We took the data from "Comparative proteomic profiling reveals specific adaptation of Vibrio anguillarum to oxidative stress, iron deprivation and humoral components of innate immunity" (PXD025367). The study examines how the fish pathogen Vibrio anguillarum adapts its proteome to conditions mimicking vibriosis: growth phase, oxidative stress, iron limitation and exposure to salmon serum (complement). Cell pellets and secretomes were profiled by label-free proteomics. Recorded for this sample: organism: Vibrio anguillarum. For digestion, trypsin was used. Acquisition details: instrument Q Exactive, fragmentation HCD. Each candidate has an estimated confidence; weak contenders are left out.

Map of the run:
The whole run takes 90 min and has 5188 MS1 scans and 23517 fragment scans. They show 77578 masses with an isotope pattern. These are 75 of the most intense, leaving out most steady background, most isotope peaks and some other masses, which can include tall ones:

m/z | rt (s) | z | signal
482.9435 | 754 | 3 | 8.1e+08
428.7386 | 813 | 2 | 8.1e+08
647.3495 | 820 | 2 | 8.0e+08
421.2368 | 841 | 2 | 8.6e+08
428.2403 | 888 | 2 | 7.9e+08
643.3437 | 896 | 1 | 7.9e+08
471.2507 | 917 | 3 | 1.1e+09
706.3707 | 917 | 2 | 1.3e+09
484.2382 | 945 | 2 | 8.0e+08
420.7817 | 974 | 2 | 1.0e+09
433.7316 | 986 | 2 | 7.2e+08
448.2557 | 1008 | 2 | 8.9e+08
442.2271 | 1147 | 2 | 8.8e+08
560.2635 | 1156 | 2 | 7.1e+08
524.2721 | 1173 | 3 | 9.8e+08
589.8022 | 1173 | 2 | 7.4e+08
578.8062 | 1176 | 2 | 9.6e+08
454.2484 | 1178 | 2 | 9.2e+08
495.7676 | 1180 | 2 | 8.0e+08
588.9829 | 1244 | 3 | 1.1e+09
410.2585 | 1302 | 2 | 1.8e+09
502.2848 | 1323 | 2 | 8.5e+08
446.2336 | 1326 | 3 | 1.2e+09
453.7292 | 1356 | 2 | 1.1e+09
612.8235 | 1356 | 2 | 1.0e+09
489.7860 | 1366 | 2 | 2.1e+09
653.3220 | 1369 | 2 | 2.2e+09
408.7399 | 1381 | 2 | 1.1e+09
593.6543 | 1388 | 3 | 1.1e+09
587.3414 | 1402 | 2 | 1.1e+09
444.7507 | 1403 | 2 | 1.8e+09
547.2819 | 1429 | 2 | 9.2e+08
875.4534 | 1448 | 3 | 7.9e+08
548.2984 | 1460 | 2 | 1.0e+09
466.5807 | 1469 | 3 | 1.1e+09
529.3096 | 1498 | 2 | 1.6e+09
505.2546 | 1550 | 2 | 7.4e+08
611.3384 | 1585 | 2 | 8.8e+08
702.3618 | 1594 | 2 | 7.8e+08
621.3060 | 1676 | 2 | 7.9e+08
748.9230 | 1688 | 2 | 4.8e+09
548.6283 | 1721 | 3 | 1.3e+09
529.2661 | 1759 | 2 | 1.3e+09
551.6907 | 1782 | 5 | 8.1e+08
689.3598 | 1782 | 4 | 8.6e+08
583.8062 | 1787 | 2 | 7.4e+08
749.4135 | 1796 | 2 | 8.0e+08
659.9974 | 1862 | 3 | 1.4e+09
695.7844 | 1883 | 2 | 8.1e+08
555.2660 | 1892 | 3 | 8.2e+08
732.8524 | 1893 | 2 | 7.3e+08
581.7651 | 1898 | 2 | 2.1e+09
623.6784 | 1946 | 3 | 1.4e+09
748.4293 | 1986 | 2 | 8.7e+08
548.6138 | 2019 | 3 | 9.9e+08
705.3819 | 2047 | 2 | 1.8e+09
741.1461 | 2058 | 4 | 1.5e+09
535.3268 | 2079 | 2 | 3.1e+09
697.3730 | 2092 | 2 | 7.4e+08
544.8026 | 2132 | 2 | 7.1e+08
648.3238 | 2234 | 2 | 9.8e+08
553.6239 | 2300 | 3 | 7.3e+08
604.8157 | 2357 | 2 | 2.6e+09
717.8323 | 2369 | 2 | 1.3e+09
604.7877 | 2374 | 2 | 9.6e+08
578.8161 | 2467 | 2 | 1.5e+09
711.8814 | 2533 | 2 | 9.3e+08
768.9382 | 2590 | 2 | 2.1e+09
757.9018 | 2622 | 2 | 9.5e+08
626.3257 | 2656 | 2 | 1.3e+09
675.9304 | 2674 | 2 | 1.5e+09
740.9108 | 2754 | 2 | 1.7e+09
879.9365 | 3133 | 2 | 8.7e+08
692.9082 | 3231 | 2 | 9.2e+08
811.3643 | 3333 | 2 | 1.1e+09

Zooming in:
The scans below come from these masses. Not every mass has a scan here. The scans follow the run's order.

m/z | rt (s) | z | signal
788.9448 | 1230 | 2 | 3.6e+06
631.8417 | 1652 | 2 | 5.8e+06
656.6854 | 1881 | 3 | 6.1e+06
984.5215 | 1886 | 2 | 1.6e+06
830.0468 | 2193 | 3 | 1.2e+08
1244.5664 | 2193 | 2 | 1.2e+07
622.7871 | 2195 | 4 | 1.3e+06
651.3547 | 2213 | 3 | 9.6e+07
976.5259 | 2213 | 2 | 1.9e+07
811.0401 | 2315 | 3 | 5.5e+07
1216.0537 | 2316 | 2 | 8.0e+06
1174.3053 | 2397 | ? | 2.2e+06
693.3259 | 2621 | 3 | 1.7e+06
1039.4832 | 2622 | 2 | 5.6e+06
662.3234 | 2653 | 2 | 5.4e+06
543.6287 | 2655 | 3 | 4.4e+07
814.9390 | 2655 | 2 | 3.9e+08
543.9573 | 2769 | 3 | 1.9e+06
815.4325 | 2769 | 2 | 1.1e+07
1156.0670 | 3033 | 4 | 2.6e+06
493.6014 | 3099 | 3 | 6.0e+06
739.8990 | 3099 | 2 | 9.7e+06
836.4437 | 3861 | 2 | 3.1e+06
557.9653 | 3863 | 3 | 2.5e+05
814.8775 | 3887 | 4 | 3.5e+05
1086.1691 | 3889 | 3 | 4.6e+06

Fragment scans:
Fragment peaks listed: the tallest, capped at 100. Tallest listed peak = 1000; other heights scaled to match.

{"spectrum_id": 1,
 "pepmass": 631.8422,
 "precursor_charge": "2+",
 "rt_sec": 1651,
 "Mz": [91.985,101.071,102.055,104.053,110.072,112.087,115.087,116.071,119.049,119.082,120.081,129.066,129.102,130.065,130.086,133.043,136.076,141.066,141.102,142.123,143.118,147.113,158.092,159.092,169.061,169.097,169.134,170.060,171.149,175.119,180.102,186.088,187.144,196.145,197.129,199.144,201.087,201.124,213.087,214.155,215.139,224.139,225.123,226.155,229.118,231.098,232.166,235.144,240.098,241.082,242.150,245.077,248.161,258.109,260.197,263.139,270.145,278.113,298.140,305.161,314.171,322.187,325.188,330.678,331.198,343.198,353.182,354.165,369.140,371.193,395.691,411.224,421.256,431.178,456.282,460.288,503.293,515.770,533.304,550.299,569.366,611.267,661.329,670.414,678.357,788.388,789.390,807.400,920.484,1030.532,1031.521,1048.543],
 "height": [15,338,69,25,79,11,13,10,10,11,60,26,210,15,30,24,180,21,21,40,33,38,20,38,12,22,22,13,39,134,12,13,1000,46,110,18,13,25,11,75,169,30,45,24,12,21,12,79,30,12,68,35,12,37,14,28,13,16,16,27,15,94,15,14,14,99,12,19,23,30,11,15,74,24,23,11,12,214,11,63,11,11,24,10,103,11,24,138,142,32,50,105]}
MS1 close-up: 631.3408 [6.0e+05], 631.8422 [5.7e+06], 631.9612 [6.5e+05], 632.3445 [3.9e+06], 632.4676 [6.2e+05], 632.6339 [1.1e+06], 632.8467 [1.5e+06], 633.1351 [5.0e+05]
Explained peaks: {"101.071": "Imm-Q", "102.055": "Imm-E", "112.087": "Imm-R-17", "120.081": "Imm-F", "158.092": "y1-17", "175.119": "y1", "187.144": "a2", "197.129": "b2-18", "201.124": "internal EV-28", "214.155": "internal IQ-28", "215.139": "b2", "229.118": "internal EV", "240.098": "internal EQ-18", "242.150": "internal IQ", "258.109": "internal EQ", "305.161": "y2-17", "322.187": "y2", "325.188": "b3-18", "330.678": "y5-18(2+)", "343.198": "b3", "353.182": "internal QLE-18", "371.193": "internal QLE", "395.691": "y6-17(2+)", "421.256": "y3", "456.282": "b4", "515.770": "y8-18(2+)", "550.299": "y4", "661.329": "y5-17", "678.357": "y5", "789.390": "y6-18", "807.400": "y6", "920.484": "y7", "1030.532": "y8-18", "1031.521": "y8-17", "1048.543": "y8"}
Peptide candidates:
1) TIQLEQEVFR (confidence 99%)

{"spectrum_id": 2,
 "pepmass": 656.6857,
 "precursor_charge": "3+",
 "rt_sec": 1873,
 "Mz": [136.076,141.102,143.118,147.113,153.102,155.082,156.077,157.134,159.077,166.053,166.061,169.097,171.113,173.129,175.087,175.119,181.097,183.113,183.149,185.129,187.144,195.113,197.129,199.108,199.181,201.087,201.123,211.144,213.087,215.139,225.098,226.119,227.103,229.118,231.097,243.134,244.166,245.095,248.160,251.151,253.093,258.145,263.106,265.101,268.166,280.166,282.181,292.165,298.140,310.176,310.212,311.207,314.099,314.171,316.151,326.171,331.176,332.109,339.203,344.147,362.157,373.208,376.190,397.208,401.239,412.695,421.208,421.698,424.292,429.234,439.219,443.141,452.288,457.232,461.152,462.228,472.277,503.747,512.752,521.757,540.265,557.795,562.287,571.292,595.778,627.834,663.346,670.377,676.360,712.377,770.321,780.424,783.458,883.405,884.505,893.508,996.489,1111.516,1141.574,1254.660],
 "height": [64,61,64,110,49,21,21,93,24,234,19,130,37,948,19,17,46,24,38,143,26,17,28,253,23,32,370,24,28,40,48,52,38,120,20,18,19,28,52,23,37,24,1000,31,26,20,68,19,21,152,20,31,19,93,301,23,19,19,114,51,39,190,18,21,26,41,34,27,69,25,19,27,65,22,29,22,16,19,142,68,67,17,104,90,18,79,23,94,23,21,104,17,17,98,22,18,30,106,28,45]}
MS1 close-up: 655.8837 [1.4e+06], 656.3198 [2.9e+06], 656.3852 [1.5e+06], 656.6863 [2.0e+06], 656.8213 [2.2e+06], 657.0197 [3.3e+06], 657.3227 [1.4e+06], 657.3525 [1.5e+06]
Explained peaks: {"166.053": "y1", "199.108": "y2-64", "225.098": "b2", "245.095": "y2-18", "258.145": "internal GTV", "263.106": "y2", "268.166": "internal GLP", "282.181": "internal LPA", "310.212": "internal VLP", "339.203": "internal PALG", "344.147": "b3-18", "362.157": "b3", "376.190": "y3", "401.239": "internal TVTV", "412.695": "b8-18(2+)", "421.698": "b8(2+)", "452.288": "internal PALGL", "462.228": "b9-18(2+)", "512.752": "b10-18(2+)", "521.757": "b10(2+)", "562.287": "b11-18(2+)", "571.292": "b11(2+)", "627.834": "b12(2+)", "676.360": "b13(2+)", "1141.574": "b11", "1254.660": "b12"}
Peptide candidates:
1) SHHPPQGTVTVLPALGLPM[Oxidation] (confidence 99%)

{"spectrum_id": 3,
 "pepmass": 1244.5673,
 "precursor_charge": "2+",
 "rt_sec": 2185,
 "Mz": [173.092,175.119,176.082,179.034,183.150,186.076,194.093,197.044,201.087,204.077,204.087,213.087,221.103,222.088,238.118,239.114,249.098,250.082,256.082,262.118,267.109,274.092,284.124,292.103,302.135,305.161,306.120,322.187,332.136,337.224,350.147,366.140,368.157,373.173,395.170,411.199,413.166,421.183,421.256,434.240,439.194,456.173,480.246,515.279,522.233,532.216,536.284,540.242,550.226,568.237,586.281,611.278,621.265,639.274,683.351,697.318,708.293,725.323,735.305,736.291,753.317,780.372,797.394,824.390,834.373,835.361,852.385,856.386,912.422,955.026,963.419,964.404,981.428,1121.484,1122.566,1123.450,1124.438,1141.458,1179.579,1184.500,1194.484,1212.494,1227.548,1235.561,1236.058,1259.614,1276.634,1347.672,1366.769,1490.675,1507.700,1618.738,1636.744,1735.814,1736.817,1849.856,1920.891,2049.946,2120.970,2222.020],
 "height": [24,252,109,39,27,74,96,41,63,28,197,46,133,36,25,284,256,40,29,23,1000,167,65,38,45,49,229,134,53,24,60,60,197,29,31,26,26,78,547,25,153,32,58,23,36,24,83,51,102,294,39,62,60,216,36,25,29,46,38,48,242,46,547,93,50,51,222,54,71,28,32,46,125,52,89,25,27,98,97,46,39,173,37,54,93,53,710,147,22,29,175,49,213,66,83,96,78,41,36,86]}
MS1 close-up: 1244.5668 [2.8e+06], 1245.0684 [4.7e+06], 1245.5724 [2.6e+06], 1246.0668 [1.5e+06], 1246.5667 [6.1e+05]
Explained peaks: {"173.092": "internal TA", "175.119": "y1", "201.087": "internal AE", "239.114": "a2", "249.098": "b2-18", "262.118": "internal NF", "267.109": "b2", "284.124": "internal ETA-18", "302.135": "internal ETA", "305.161": "y2-17", "322.187": "y2", "350.147": "b3-18", "368.157": "b3", "373.173": "internal TAEA", "411.199": "a4", "421.183": "b4-18", "421.256": "y3", "439.194": "b4", "480.246": "internal PGPLD", "536.284": "y4", "540.242": "a5", "550.226": "b5-18", "568.237": "b5", "611.278": "a6", "621.265": "b6-18", "639.274": "b6", "683.351": "y5", "725.323": "a7", "735.305": "b7-18", "736.291": "b7-17", "753.317": "b7", "780.372": "y6-17", "797.394": "y6", "824.390": "a8", "834.373": "b8-18", "835.361": "b8-17", "852.385": "b8", "912.422": "y7", "963.419": "b9-18", "964.404": "b9-17", "981.428": "b9", "1122.566": "y9", "1123.450": "b10-18", "1124.438": "b10-17", "1141.458": "b10", "1179.579": "y10", "1184.500": "a11", "1194.484": "b11-18", "1212.494": "b11", "1235.561": "p-18(2+)", "1236.058": "p-17(2+)", "1259.614": "y11-17", "1276.634": "y11", "1347.672": "y12", "1490.675": "y13-17", "1507.700": "y13", "1618.738": "y14-18", "1636.744": "y14", "1735.814": "y15", "1736.817": "y15 iso1", "1849.856": "y16", "1920.891": "y17", "2049.946": "y18", "2120.970": "y19", "2222.020": "y20"}
Peptide candidates:
1) HETAEANVEC[Carbamidomethyl]APGPLDNFDVFR (confidence 99%)

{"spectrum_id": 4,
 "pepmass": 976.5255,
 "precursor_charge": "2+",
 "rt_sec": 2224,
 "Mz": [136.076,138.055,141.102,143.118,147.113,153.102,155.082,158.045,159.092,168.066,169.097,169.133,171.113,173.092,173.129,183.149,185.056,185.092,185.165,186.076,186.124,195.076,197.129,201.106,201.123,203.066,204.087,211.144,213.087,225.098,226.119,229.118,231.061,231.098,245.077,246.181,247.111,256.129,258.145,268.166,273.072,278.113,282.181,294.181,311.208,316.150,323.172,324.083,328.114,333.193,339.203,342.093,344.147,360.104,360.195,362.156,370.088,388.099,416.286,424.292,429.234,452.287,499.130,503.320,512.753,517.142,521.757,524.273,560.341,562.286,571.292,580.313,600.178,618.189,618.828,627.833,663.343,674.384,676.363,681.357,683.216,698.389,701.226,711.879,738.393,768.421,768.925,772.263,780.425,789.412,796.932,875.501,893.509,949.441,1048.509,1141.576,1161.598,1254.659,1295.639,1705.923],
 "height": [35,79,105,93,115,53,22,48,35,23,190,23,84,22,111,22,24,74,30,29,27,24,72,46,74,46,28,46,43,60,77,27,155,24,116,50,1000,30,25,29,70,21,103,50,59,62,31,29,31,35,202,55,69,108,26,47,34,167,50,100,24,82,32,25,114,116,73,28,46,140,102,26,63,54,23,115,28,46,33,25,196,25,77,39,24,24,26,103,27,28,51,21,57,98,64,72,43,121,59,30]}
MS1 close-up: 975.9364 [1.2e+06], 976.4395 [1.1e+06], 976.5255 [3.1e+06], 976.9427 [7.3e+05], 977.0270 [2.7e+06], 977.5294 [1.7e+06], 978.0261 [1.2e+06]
Compared with scan 2, this peptide measures about 16.00 Da lighter. Recurring here: that scan's b2, b3, b10(2+), b11, b11(2+), b12, b12(2+) and b13(2+). Moved by the same mass: scan 2's y2 to 247.111, y3 to 360.195.
Explained peaks: {"225.098": "b2", "247.111": "y2", "258.145": "internal GTV", "268.166": "internal GLP", "282.181": "internal LPA", "323.172": "internal PPQ", "339.203": "internal PALG", "344.147": "b3-18", "360.195": "y3", "362.156": "b3", "452.287": "internal PALGL", "512.753": "b10-18(2+)", "521.757": "b10(2+)", "562.286": "b11-18(2+)", "571.292": "b11(2+)", "580.313": "internal PPQGTV", "618.828": "b12-18(2+)", "627.833": "b12(2+)", "676.363": "b13(2+)", "698.389": "y7", "711.879": "b14(2+)", "768.421": "b15(2+)", "768.925": "b15(2+) iso1", "796.932": "b16(2+)", "1141.576": "b11", "1254.659": "b12"}
Peptide candidates:
1) SHHPPQGTVTVLPALGLPM (confidence 99%)

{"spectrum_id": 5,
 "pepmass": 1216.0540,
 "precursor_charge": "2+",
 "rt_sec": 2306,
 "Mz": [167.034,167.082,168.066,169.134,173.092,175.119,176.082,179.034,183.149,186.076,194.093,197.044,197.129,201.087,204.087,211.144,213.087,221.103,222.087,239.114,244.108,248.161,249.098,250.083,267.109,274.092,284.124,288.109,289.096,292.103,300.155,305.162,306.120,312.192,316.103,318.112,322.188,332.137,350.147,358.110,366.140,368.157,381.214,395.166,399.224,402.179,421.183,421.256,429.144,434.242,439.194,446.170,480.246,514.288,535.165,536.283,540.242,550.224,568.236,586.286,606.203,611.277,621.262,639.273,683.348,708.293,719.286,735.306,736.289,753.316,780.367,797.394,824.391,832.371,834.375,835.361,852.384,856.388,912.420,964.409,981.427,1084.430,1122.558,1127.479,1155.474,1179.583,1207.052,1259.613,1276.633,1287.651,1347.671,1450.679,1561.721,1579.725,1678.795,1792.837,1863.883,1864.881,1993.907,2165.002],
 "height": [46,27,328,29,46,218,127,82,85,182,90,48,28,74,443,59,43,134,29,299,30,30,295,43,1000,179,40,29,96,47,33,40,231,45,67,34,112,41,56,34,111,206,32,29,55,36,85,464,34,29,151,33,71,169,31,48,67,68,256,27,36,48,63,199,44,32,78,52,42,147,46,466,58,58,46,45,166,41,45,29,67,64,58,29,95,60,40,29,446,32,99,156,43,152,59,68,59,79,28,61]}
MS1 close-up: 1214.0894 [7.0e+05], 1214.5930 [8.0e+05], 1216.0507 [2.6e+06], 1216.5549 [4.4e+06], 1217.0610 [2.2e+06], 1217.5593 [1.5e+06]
Relative to scan 3, this peptide measures about 57.03 Da lighter. Recurring here: scan 3's y4, y5, y6, y7, y9, y10, y11 and y12. Moved by the same mass: that scan's b10 to 1084.430, b11 to 1155.474, y13 to 1450.679, y14 to 1579.725, y15 to 1678.795.
Explained peaks: {"173.092": "internal TA", "175.119": "y1", "183.149": "internal PL-28", "201.087": "internal AE", "211.144": "internal PL", "239.114": "a2", "249.098": "b2-18", "267.109": "b2", "305.162": "y2-17", "322.188": "y2", "350.147": "b3-18", "368.157": "b3", "421.183": "b4-18", "421.256": "y3", "439.194": "b4", "446.170": "internal NVEC", "480.246": "internal PGPLD", "536.283": "y4", "540.242": "a5", "550.224": "b5-18", "568.236": "b5", "611.277": "a6", "621.262": "b6-18", "639.273": "b6", "683.348": "y5", "735.306": "b7-18", "736.289": "b7-17", "753.316": "b7", "780.367": "y6-17", "797.394": "y6", "824.391": "a8", "834.375": "b8-18", "835.361": "b8-17", "852.384": "b8", "912.420": "y7", "964.409": "b9-17", "981.427": "b9", "1084.430": "b10", "1122.558": "y9", "1127.479": "a11", "1155.474": "b11", "1179.583": "y10", "1207.052": "p-18(2+)", "1259.613": "y11-17", "1276.633": "y11", "1347.671": "y12", "1450.679": "y13", "1561.721": "y14-18", "1579.725": "y14", "1678.795": "y15", "1792.837": "y16", "1863.883": "y17", "1864.881": "y17 iso1", "2165.002": "y20"}
Peptide candidates:
1) HETAEANVECAPGPLDNFDVFR (confidence 99%)

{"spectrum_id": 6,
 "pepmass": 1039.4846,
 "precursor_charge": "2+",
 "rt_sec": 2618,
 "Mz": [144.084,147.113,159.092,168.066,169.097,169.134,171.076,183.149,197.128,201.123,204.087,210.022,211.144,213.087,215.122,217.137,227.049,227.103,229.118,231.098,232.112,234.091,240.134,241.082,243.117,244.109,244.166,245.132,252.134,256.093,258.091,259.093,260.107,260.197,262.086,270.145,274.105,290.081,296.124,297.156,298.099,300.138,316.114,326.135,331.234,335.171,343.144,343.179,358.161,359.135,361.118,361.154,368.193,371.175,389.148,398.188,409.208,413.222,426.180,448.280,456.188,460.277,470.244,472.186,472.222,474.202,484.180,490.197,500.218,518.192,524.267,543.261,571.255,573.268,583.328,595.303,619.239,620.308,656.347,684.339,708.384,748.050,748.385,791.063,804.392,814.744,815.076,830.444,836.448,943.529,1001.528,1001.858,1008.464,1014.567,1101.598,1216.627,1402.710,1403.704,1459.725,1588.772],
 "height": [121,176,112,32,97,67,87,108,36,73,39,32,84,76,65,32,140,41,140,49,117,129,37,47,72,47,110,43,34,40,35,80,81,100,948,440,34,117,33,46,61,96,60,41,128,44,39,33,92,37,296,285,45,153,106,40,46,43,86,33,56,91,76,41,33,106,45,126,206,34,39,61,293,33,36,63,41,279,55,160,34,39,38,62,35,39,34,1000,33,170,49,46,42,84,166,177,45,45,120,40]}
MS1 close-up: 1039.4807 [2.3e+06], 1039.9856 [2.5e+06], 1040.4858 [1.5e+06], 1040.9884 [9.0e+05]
Explained peaks: {"147.113": "y1", "159.092": "Imm-W", "183.149": "internal LP-28", "201.123": "internal VE-28", "211.144": "internal LP", "229.118": "internal VE", "231.098": "internal EQ[Deamidated]-28", "232.112": "internal C[Carbamidomethyl]V-28", "234.091": "a2", "241.082": "internal EQ[Deamidated]-18", "244.109": "internal GW", "256.093": "internal DSA-18", "259.093": "internal EQ[Deamidated]", "260.107": "internal C[Carbamidomethyl]V", "260.197": "y2", "262.086": "b2", "274.105": "internal DSA", "290.081": "internal C[Carbamidomethyl]E", "316.114": "internal EQ[Deamidated]G", "331.234": "y3", "343.144": "b3-18", "358.161": "internal VEQ[Deamidated]", "359.135": "internal GWD", "361.118": "internal C[Carbamidomethyl]EA", "361.154": "b3", "371.175": "internal PIC[Carbamidomethyl]", "389.148": "internal C[Carbamidomethyl]VE", "460.277": "y4", "472.186": "b4-18", "474.202": "internal IC[Carbamidomethyl]EA", "490.197": "b4", "500.218": "internal PIC[Carbamidomethyl]E", "518.192": "internal C[Carbamidomethyl]VEQ[Deamidated]", "571.255": "internal PIC[Carbamidomethyl]EA", "619.239": "b5", "620.308": "y5", "684.339": "internal PIC[Carbamidomethyl]EAL", "830.444": "y7", "943.529": "y8", "1014.567": "y9", "1101.598": "y10", "1216.627": "y11", "1402.710": "y12", "1403.704": "y12 iso1", "1459.725": "y13", "1588.772": "y14"}
Peptide candidates:
1) TC[Carbamidomethyl]VEQ[Deamidated]GWDSALPIC[Carbamidomethyl]EALK (confidence 99%)

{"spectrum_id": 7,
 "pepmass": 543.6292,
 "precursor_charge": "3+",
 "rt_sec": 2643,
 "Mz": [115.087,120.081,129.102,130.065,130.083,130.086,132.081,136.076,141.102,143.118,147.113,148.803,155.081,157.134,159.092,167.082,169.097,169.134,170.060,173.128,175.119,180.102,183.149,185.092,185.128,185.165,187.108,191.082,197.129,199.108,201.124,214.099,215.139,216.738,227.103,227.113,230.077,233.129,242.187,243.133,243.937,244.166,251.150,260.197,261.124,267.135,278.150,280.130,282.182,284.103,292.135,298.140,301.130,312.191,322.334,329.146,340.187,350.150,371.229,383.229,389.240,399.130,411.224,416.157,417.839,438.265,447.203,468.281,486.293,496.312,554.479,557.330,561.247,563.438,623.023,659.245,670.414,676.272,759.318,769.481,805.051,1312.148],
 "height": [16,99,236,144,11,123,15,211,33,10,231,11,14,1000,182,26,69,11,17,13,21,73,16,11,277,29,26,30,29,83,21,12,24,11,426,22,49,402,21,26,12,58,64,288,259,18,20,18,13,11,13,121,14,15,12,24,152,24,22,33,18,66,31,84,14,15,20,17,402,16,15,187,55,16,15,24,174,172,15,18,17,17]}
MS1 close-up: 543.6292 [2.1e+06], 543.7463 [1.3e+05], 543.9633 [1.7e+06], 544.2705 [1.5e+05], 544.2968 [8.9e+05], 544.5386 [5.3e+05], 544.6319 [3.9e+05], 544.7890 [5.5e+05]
Explained peaks: {"129.102": "y1-18", "130.086": "y1-17", "136.076": "Imm-Y", "141.102": "internal AP-28", "147.113": "y1", "157.134": "a2", "159.092": "Imm-W", "169.097": "internal AP", "185.128": "b2", "199.108": "internal PE-28", "215.139": "internal EI-28", "227.103": "internal PE", "230.077": "internal ND", "233.129": "internal PY-28", "242.187": "y2-18", "243.133": "internal EI", "260.197": "y2", "261.124": "internal PY", "280.130": "internal APE-18", "282.182": "b3", "298.140": "internal APE", "301.130": "internal WN", "329.146": "internal NDV", "340.187": "internal PEI", "350.150": "internal YW", "371.229": "y3-18", "389.240": "y3", "411.224": "internal IAPE", "416.157": "internal WND", "447.203": "internal PYW", "468.281": "y4-18", "486.293": "y4", "557.330": "y5", "561.247": "internal PYWN", "670.414": "y6", "676.272": "internal PYWND", "769.481": "y7"}
Peptide candidates:
1) ALPYWNDVIAPEIK (confidence 99%)

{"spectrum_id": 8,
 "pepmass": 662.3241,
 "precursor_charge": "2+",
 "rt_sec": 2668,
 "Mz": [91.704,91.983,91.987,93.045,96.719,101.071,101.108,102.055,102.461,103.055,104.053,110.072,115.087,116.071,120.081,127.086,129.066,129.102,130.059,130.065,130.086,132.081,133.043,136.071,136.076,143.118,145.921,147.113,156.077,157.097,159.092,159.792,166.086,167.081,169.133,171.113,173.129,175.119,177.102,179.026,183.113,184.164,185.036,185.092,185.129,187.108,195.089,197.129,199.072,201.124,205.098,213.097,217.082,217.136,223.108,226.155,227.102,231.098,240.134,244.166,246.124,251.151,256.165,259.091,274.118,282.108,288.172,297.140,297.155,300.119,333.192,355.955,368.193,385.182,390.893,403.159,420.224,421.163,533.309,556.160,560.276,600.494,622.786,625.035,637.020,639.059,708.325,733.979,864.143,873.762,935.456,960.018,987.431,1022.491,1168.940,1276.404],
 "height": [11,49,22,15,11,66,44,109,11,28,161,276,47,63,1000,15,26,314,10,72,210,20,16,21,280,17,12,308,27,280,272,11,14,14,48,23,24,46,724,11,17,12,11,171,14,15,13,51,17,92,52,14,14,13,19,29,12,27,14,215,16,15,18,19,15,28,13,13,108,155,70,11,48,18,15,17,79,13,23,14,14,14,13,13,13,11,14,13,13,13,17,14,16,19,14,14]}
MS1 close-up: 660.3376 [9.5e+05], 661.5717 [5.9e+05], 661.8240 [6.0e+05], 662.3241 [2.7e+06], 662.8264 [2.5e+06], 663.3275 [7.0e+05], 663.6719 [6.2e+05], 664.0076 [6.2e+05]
Explained peaks: {"101.108": "Imm-K", "120.081": "Imm-F", "129.102": "y1-18", "130.086": "y1-17", "147.113": "y1", "157.097": "internal PS-28", "159.092": "Imm-W", "167.081": "internal PS-18", "173.129": "internal LS-28", "177.102": "a2", "183.113": "internal LS-18", "185.092": "internal PS", "201.124": "internal LS", "205.098": "b2", "246.124": "internal SW-28", "274.118": "internal SW", "282.108": "internal PSD-18", "300.119": "internal PSD", "333.192": "y2", "403.159": "internal DWT", "420.224": "y3", "533.309": "y4", "560.276": "y9(2+)", "935.456": "y7", "1022.491": "y8"}
Peptide candidates:
1) GFPSDWTLSWK (confidence 99%)

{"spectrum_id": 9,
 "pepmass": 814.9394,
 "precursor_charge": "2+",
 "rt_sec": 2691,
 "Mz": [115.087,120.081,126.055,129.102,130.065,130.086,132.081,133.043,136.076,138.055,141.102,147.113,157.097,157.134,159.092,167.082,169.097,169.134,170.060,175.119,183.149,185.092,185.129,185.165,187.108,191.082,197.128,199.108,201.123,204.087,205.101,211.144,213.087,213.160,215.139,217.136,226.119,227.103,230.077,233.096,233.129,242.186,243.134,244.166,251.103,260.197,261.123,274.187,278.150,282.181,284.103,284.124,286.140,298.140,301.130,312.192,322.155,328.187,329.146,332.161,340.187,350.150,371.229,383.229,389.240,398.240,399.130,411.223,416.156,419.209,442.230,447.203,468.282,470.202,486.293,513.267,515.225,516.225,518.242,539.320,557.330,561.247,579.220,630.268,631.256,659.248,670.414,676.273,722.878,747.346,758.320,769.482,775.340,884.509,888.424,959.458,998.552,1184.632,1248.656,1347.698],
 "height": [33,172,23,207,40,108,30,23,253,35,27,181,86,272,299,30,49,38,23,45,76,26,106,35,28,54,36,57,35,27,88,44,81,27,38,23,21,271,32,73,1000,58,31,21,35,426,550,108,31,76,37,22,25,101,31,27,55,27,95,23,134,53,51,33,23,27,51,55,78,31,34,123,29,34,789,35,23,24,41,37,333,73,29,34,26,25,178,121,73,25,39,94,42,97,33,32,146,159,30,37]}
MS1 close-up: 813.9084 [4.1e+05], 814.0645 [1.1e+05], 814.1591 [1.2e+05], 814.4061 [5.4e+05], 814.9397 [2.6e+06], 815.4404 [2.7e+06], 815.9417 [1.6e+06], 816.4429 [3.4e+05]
Same neutral mass as scan 7, at another charge. The peaks in common include scan 7's b3, y1, y2, y3, y4, y5, y6 and y7.
Explained peaks: {"129.102": "y1-18", "130.086": "y1-17", "136.076": "Imm-Y", "141.102": "internal AP-28", "147.113": "y1", "157.134": "a2", "159.092": "Imm-W", "169.097": "internal AP", "183.149": "internal LP-28", "185.129": "b2", "185.165": "internal VI-28", "199.108": "internal PE-28", "211.144": "internal LP", "213.160": "internal VI", "215.139": "internal EI-28", "227.103": "internal PE", "230.077": "internal ND", "233.129": "internal PY-28", "242.186": "y2-18", "243.134": "internal EI", "260.197": "y2", "261.123": "internal PY", "282.181": "b3", "298.140": "internal APE", "301.130": "internal WN", "322.155": "internal YW-28", "328.187": "internal DVI", "329.146": "internal NDV", "340.187": "internal PEI", "350.150": "internal YW", "371.229": "y3-18", "389.240": "y3", "411.223": "internal IAPE", "416.156": "internal WND", "442.230": "internal NDVI", "447.203": "internal PYW", "468.282": "y4-18", "486.293": "y4", "515.225": "internal WNDV", "539.320": "y5-18", "557.330": "y5", "561.247": "internal PYWN", "579.220": "internal YWND", "670.414": "y6", "676.273": "internal PYWND", "722.878": "y12(2+)", "769.482": "y7", "775.340": "internal PYWNDV", "884.509": "y8", "959.458": "b8", "998.552": "y9", "1184.632": "y10", "1347.698": "y11"}
Peptide candidates:
1) ALPYWNDVIAPEIK (confidence 99%)

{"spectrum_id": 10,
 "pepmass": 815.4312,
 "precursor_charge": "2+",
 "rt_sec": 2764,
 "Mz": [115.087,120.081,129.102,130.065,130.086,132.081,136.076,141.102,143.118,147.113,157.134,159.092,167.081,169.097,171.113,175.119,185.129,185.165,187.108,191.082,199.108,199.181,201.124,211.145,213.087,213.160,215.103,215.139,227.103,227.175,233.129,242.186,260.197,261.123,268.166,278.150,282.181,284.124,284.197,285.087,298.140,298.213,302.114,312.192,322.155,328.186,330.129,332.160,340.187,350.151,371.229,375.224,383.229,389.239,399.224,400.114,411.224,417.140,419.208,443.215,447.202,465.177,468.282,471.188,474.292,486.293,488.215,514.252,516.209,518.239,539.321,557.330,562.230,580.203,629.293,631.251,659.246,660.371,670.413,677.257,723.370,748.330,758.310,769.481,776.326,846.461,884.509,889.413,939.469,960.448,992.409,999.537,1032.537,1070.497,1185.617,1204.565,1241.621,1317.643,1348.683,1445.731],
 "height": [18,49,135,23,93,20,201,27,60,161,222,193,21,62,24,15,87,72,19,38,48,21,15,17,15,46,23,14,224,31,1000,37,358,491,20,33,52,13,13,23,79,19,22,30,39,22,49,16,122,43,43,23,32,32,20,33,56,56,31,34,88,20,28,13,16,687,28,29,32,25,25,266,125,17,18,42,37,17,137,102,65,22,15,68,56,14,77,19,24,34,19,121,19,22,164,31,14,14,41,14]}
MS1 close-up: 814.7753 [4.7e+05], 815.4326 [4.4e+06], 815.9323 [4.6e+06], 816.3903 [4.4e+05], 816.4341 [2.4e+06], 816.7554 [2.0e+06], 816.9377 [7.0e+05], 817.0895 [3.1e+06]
Relative to scan 7, this peptide measures about 0.98 Da heavier. Shared peaks include scan 7's b3, y1, y2, y3, y4, y5, y6 and y7.
Explained peaks: {"129.102": "y1-18", "130.086": "y1-17", "136.076": "Imm-Y", "141.102": "internal AP-28", "147.113": "y1", "157.134": "a2", "159.092": "Imm-W", "169.097": "internal AP", "185.129": "b2", "185.165": "internal VI-28", "187.108": "internal DV-28", "199.108": "internal PE-28", "211.145": "internal LP", "213.160": "internal VI", "215.103": "internal DV", "227.103": "internal PE", "233.129": "internal PY-28", "242.186": "y2-18", "260.197": "y2", "261.123": "internal PY", "282.181": "b3", "284.197": "internal VIA", "298.140": "internal APE", "302.114": "internal WN[Deamidated]", "322.155": "internal YW-28", "328.186": "internal DVI", "330.129": "internal N[Deamidated]DV", "340.187": "internal PEI", "350.151": "internal YW", "371.229": "y3-18", "389.239": "y3", "399.224": "internal DVIA", "411.224": "internal IAPE", "417.140": "internal WN[Deamidated]D", "443.215": "internal N[Deamidated]DVI", "447.202": "internal PYW", "465.177": "internal YWN[Deamidated]", "468.282": "y4-18", "486.293": "y4", "516.209": "internal WN[Deamidated]DV", "539.321": "y5-18", "557.330": "y5", "562.230": "internal PYWN[Deamidated]", "580.203": "internal YWN[Deamidated]D", "670.413": "y6", "677.257": "internal PYWN[Deamidated]D", "723.370": "y12(2+)", "769.481": "y7", "776.326": "internal PYWN[Deamidated]DV", "884.509": "y8", "960.448": "b8", "999.537": "y9", "1185.617": "y10", "1241.621": "b11", "1348.683": "y11", "1445.731": "y12"}
Peptide candidates:
1) ALPYWN[Deamidated]DVIAPEIK (confidence 99%)

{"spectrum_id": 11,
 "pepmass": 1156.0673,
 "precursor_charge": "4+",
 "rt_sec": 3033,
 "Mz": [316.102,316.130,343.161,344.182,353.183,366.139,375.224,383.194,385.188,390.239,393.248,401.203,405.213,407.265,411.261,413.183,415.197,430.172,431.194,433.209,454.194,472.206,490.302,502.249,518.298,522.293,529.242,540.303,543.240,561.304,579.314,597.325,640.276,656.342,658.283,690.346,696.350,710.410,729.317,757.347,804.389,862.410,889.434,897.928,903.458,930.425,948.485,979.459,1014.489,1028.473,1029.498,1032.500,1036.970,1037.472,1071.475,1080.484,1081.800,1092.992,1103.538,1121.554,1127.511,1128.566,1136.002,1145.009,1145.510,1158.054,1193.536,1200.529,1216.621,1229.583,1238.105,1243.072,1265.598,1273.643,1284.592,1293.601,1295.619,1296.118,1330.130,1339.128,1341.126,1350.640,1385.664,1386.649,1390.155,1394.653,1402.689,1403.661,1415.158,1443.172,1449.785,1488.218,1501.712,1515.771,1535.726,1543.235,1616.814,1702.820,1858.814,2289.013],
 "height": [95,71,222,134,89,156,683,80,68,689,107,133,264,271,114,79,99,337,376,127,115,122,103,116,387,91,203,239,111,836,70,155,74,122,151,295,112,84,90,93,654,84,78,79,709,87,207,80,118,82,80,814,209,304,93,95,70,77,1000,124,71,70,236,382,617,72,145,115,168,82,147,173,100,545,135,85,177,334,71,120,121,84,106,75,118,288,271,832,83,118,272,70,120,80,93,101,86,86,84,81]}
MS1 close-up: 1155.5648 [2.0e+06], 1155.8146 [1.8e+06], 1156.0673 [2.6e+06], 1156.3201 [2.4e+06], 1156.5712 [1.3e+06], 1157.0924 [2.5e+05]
Explained peaks: {"316.130": "internal EW", "343.161": "internal EVN", "344.182": "internal TLE", "375.224": "y3", "390.239": "b3", "401.203": "internal TLEG", "405.213": "internal YLQ", "411.261": "internal PVTL", "415.197": "internal EWV", "430.172": "internal NEW", "431.194": "internal PGFE", "472.206": "internal EVNE", "490.302": "a4", "518.298": "b4", "529.242": "internal VNEW", "540.303": "internal PVTLE", "561.304": "y4", "597.325": "internal PVTLEG", "656.342": "internal PGFEPK", "690.346": "y5", "804.389": "y6", "903.458": "y7", "948.485": "b8", "1014.489": "y8-18", "1032.500": "y8", "1103.538": "y9", "1216.621": "y10", "1229.583": "b21-17(2+)", "1238.105": "b21(2+)", "1273.643": "y11", "1295.619": "b22(2+)", "1296.118": "b22(2+) iso1", "1330.130": "b23-18(2+)", "1339.128": "b23(2+)", "1385.664": "y12-17", "1394.653": "b24-18(2+)", "1402.689": "y12", "1403.661": "b24(2+)", "1443.172": "b25-18(2+)", "1501.712": "b26(2+)", "1515.771": "y13", "1543.235": "b27-18(2+)", "1616.814": "y14"}
Peptide candidates:
1) LYLQPGFEPKPEFVHQSQDAYDSEPVTLEGLAEVNEWVEK via the M+3 peak (confidence 90%)

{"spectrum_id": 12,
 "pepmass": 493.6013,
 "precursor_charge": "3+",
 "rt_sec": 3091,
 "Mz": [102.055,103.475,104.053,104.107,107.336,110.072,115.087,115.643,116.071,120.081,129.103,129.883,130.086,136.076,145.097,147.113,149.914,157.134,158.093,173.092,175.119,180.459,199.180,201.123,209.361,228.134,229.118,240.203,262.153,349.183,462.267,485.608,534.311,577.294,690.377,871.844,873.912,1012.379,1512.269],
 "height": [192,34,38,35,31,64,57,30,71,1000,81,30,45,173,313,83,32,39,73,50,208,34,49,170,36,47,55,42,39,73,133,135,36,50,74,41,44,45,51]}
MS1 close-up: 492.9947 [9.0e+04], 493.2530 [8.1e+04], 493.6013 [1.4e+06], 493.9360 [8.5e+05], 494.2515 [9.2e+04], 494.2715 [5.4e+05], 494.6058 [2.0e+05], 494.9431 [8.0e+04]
Explained peaks: {"102.055": "Imm-E", "120.081": "Imm-F", "145.097": "a2", "158.093": "y1-17", "173.092": "b2", "175.119": "y1", "201.123": "internal LS", "228.134": "internal NL", "229.118": "internal ID", "262.153": "y2", "349.183": "y3", "462.267": "y4", "577.294": "y5", "690.377": "y6"}
Peptide candidates:
1) TAFENLLIDLSSR (confidence 99%)

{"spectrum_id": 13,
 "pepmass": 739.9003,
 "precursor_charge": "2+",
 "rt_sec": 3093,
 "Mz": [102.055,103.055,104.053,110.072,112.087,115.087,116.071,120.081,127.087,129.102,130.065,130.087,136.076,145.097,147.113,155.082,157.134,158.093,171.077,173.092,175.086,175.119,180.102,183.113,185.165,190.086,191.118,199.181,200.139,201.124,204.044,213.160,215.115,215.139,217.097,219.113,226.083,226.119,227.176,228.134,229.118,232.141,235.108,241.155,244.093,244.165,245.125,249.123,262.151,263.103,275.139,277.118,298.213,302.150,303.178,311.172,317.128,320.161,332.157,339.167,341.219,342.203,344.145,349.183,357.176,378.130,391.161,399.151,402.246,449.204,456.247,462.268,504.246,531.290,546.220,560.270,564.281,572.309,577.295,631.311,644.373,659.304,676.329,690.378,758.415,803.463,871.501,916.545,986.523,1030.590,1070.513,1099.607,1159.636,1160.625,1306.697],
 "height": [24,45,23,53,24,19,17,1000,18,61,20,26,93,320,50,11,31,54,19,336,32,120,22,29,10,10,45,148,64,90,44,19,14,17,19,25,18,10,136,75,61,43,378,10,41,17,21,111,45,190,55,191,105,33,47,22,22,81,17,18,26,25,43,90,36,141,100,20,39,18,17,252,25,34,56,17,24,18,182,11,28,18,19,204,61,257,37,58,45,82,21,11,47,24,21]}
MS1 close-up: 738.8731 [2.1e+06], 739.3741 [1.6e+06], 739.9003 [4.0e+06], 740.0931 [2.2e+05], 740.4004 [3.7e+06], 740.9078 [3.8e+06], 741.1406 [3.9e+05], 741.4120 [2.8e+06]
Same neutral mass as scan 12, at another charge and at about the same time. Shared peaks include scan 12's b2, y1, y2, y3, y4, y5 and y6.
Explained peaks: {"102.055": "Imm-E", "112.087": "Imm-R-17", "120.081": "Imm-F", "145.097": "a2", "155.082": "b2-18", "158.093": "y1-17", "173.092": "b2", "175.119": "y1", "183.113": "internal LS-18", "191.118": "internal AF-28", "199.181": "internal LL-28", "200.139": "internal NL-28", "201.124": "internal LS", "219.113": "internal AF", "226.083": "internal EN-18", "227.176": "internal LL", "228.134": "internal NL", "229.118": "internal ID", "244.093": "internal EN", "245.125": "y2-17", "249.123": "internal FE-28", "262.151": "y2", "277.118": "internal FE", "302.150": "b3-18", "320.161": "b3", "332.157": "y3-17", "339.167": "internal ENL-18", "341.219": "internal NLL", "342.203": "internal LID", "349.183": "y3", "357.176": "internal ENL", "391.161": "internal FEN", "449.204": "b4", "462.268": "y4", "504.246": "internal FENL", "546.220": "b5-17", "560.270": "y5-17", "577.295": "y5", "659.304": "b6-17", "676.329": "b6", "690.378": "y6", "803.463": "y7", "916.545": "y8", "1030.590": "y9", "1159.636": "y10", "1306.697": "y11"}
Peptide candidates:
1) TAFENLLIDLSSR (confidence 99%)
Further peaks fit a co-eluting peptide: DFDLDINLEVAGR (2+, m/z 738.87): y2 232.141, b2 263.103, y3 303.178, b3 378.130, y4 402.246, y5 531.290, y6 644.373, y7 758.415, y8 871.501, y9 986.523, y10 1099.607

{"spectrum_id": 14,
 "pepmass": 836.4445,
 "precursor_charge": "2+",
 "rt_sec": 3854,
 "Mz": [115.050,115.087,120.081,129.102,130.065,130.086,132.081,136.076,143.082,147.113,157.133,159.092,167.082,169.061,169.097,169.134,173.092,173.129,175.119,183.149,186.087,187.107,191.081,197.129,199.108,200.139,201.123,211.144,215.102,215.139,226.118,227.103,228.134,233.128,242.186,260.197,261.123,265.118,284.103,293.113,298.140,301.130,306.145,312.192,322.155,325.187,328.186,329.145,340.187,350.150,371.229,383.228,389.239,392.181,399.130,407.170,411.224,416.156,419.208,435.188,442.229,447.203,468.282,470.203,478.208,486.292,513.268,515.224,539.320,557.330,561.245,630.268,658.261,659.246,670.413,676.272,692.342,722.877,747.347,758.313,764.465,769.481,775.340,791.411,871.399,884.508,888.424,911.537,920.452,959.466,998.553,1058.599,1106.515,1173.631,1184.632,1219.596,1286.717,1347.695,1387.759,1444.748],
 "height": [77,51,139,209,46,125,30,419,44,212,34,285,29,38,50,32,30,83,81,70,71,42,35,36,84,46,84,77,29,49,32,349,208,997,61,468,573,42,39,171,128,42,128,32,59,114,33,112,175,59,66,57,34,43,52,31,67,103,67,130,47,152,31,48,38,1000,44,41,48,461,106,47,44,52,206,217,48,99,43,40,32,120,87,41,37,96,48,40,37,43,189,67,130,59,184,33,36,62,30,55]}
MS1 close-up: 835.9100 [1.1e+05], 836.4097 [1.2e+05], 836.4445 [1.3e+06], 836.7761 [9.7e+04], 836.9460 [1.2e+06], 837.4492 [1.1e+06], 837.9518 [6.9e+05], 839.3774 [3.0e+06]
Compared with scan 7, the neutral mass is about 43.01 Da heavier. Recurring here: that scan's y1, y2, y3, y4, y5, y6 and y7. Moved by the same mass: scan 7's b2 to 228.134, b3 to 325.187.
Explained peaks: {"115.050": "b1", "129.102": "y1-18", "130.086": "y1-17", "136.076": "Imm-Y", "147.113": "y1", "159.092": "Imm-W", "169.097": "internal AP", "183.149": "internal LP-28", "187.107": "internal DV-28", "199.108": "internal PE-28", "200.139": "a2", "211.144": "internal LP", "215.102": "internal DV", "227.103": "internal PE", "228.134": "b2", "233.128": "internal PY-28", "242.186": "y2-18", "260.197": "y2", "261.123": "internal PY", "298.140": "internal APE", "301.130": "internal WN", "322.155": "internal YW-28", "325.187": "b3", "328.186": "internal DVI", "329.145": "internal NDV", "340.187": "internal PEI", "350.150": "internal YW", "371.229": "y3-18", "389.239": "y3", "411.224": "internal IAPE", "416.156": "internal WND", "442.229": "internal NDVI", "447.203": "internal PYW", "468.282": "y4-18", "486.292": "y4", "515.224": "internal WNDV", "539.320": "y5-18", "557.330": "y5", "561.245": "internal PYWN", "670.413": "y6", "676.272": "internal PYWND", "722.877": "y12(2+)", "769.481": "y7", "775.340": "internal PYWNDV", "884.508": "y8", "998.553": "y9", "1184.632": "y10", "1347.695": "y11", "1444.748": "y12"}
Peptide candidates:
1) [Carbamyl]-ALPYWNDVIAPEIK (confidence 90%)

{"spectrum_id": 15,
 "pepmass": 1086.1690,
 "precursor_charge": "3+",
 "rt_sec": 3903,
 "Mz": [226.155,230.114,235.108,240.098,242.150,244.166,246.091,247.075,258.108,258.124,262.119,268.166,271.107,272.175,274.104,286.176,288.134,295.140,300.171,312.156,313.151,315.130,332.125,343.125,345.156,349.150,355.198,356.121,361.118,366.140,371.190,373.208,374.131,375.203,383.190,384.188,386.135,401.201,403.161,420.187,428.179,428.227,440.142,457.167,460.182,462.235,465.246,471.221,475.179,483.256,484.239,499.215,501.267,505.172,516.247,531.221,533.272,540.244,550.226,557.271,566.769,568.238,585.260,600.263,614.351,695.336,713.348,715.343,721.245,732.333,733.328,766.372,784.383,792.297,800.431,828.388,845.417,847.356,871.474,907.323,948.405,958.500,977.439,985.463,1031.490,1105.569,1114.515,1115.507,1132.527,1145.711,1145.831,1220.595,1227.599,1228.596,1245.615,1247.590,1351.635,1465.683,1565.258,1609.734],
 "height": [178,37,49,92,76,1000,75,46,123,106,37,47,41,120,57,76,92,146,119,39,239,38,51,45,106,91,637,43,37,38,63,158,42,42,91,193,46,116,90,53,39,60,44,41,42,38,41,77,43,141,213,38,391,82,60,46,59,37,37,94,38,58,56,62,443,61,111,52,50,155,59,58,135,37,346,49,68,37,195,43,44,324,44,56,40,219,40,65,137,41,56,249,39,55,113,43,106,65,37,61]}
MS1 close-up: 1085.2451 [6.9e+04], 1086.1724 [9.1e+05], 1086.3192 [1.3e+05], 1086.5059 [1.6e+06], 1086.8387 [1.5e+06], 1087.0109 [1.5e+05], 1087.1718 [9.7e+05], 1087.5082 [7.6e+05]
Explained peaks: {"226.155": "y2-18", "230.114": "internal QE-28", "235.108": "internal FS", "240.098": "internal QE-18", "242.150": "internal IQ", "244.166": "y2", "246.091": "internal NM", "247.075": "internal MD", "258.108": "internal QE", "258.124": "internal AW", "262.119": "internal NF", "268.166": "b3-18", "272.175": "internal LW-28", "274.104": "internal TDG", "286.176": "b3", "288.134": "internal WT", "295.140": "internal PSQ-18", "300.171": "internal LW", "313.151": "internal PSQ", "345.156": "internal SAW", "349.150": "internal SNF", "355.198": "y3-18", "361.118": "internal NMD", "371.190": "internal IQE", "373.208": "y3", "374.131": "internal DGSN", "375.203": "internal NFL", "383.190": "b4-18", "384.188": "internal PSQA", "401.201": "b4", "403.161": "internal WTD", "420.187": "internal ASNF", "428.179": "internal DPSQ", "428.227": "internal WIQ", "460.182": "internal WTDG", "462.235": "internal SNFL", "471.221": "internal PSQAS", "483.256": "y4-18", "484.239": "y4-17", "501.267": "y4", "516.247": "internal LWTD", "557.271": "internal WIQE", "585.260": "internal PSQASN", "614.351": "y5", "695.336": "b7-18", "713.348": "b7", "766.372": "b8-18", "784.383": "b8", "800.431": "y6", "871.474": "y7", "958.500": "y8", "985.463": "b10", "1105.569": "y9", "1114.515": "b11-18", "1115.507": "b11-17", "1132.527": "b11", "1220.595": "y10", "1227.599": "b12-18", "1228.596": "b12-17", "1245.615": "b12", "1351.635": "y11", "1465.683": "y12", "1609.734": "y14"}
Peptide candidates:
1) ALTDPSQASNFLWTDGSNMDFSAWIQEPK (confidence 99%)

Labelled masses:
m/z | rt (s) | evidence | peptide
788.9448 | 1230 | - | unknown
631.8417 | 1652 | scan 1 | TIQLEQEVFR
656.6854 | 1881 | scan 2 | SHHPPQGTVTVLPALGLPM[Oxidation]
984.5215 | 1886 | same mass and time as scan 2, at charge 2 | SHHPPQGTVTVLPALGLPM[Oxidation]
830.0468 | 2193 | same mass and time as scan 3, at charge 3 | HETAEANVEC[Carbamidomethyl]APGPLDNFDVFR
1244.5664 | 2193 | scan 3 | HETAEANVEC[Carbamidomethyl]APGPLDNFDVFR
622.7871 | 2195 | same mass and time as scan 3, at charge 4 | HETAEANVEC[Carbamidomethyl]APGPLDNFDVFR
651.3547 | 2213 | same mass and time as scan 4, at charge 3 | SHHPPQGTVTVLPALGLPM
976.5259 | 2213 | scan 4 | SHHPPQGTVTVLPALGLPM
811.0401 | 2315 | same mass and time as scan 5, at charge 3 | HETAEANVECAPGPLDNFDVFR
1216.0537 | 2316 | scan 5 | HETAEANVECAPGPLDNFDVFR
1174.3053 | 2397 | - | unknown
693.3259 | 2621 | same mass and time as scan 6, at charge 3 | TC[Carbamidomethyl]VEQ[Deamidated]GWDSALPIC[Carbamidomethyl]EALK
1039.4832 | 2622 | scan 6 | TC[Carbamidomethyl]VEQ[Deamidated]GWDSALPIC[Carbamidomethyl]EALK
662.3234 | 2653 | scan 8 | GFPSDWTLSWK
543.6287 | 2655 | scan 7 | ALPYWNDVIAPEIK
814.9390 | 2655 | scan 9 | ALPYWNDVIAPEIK
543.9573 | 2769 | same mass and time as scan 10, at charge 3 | ALPYWN[Deamidated]DVIAPEIK
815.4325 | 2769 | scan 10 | ALPYWN[Deamidated]DVIAPEIK
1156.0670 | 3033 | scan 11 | LYLQPGFEPKPEFVHQSQDAYDSEPVTLEGLAEVNEWVEK via the M+3 peak
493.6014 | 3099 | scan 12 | TAFENLLIDLSSR
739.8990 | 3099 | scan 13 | TAFENLLIDLSSR
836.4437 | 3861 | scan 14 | [Carbamyl]-ALPYWNDVIAPEIK
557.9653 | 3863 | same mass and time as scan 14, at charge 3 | [Carbamyl]-ALPYWNDVIAPEIK
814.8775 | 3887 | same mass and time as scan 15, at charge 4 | ALTDPSQASNFLWTDGSNMDFSAWIQEPK
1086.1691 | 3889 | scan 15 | ALTDPSQASNFLWTDGSNMDFSAWIQEPK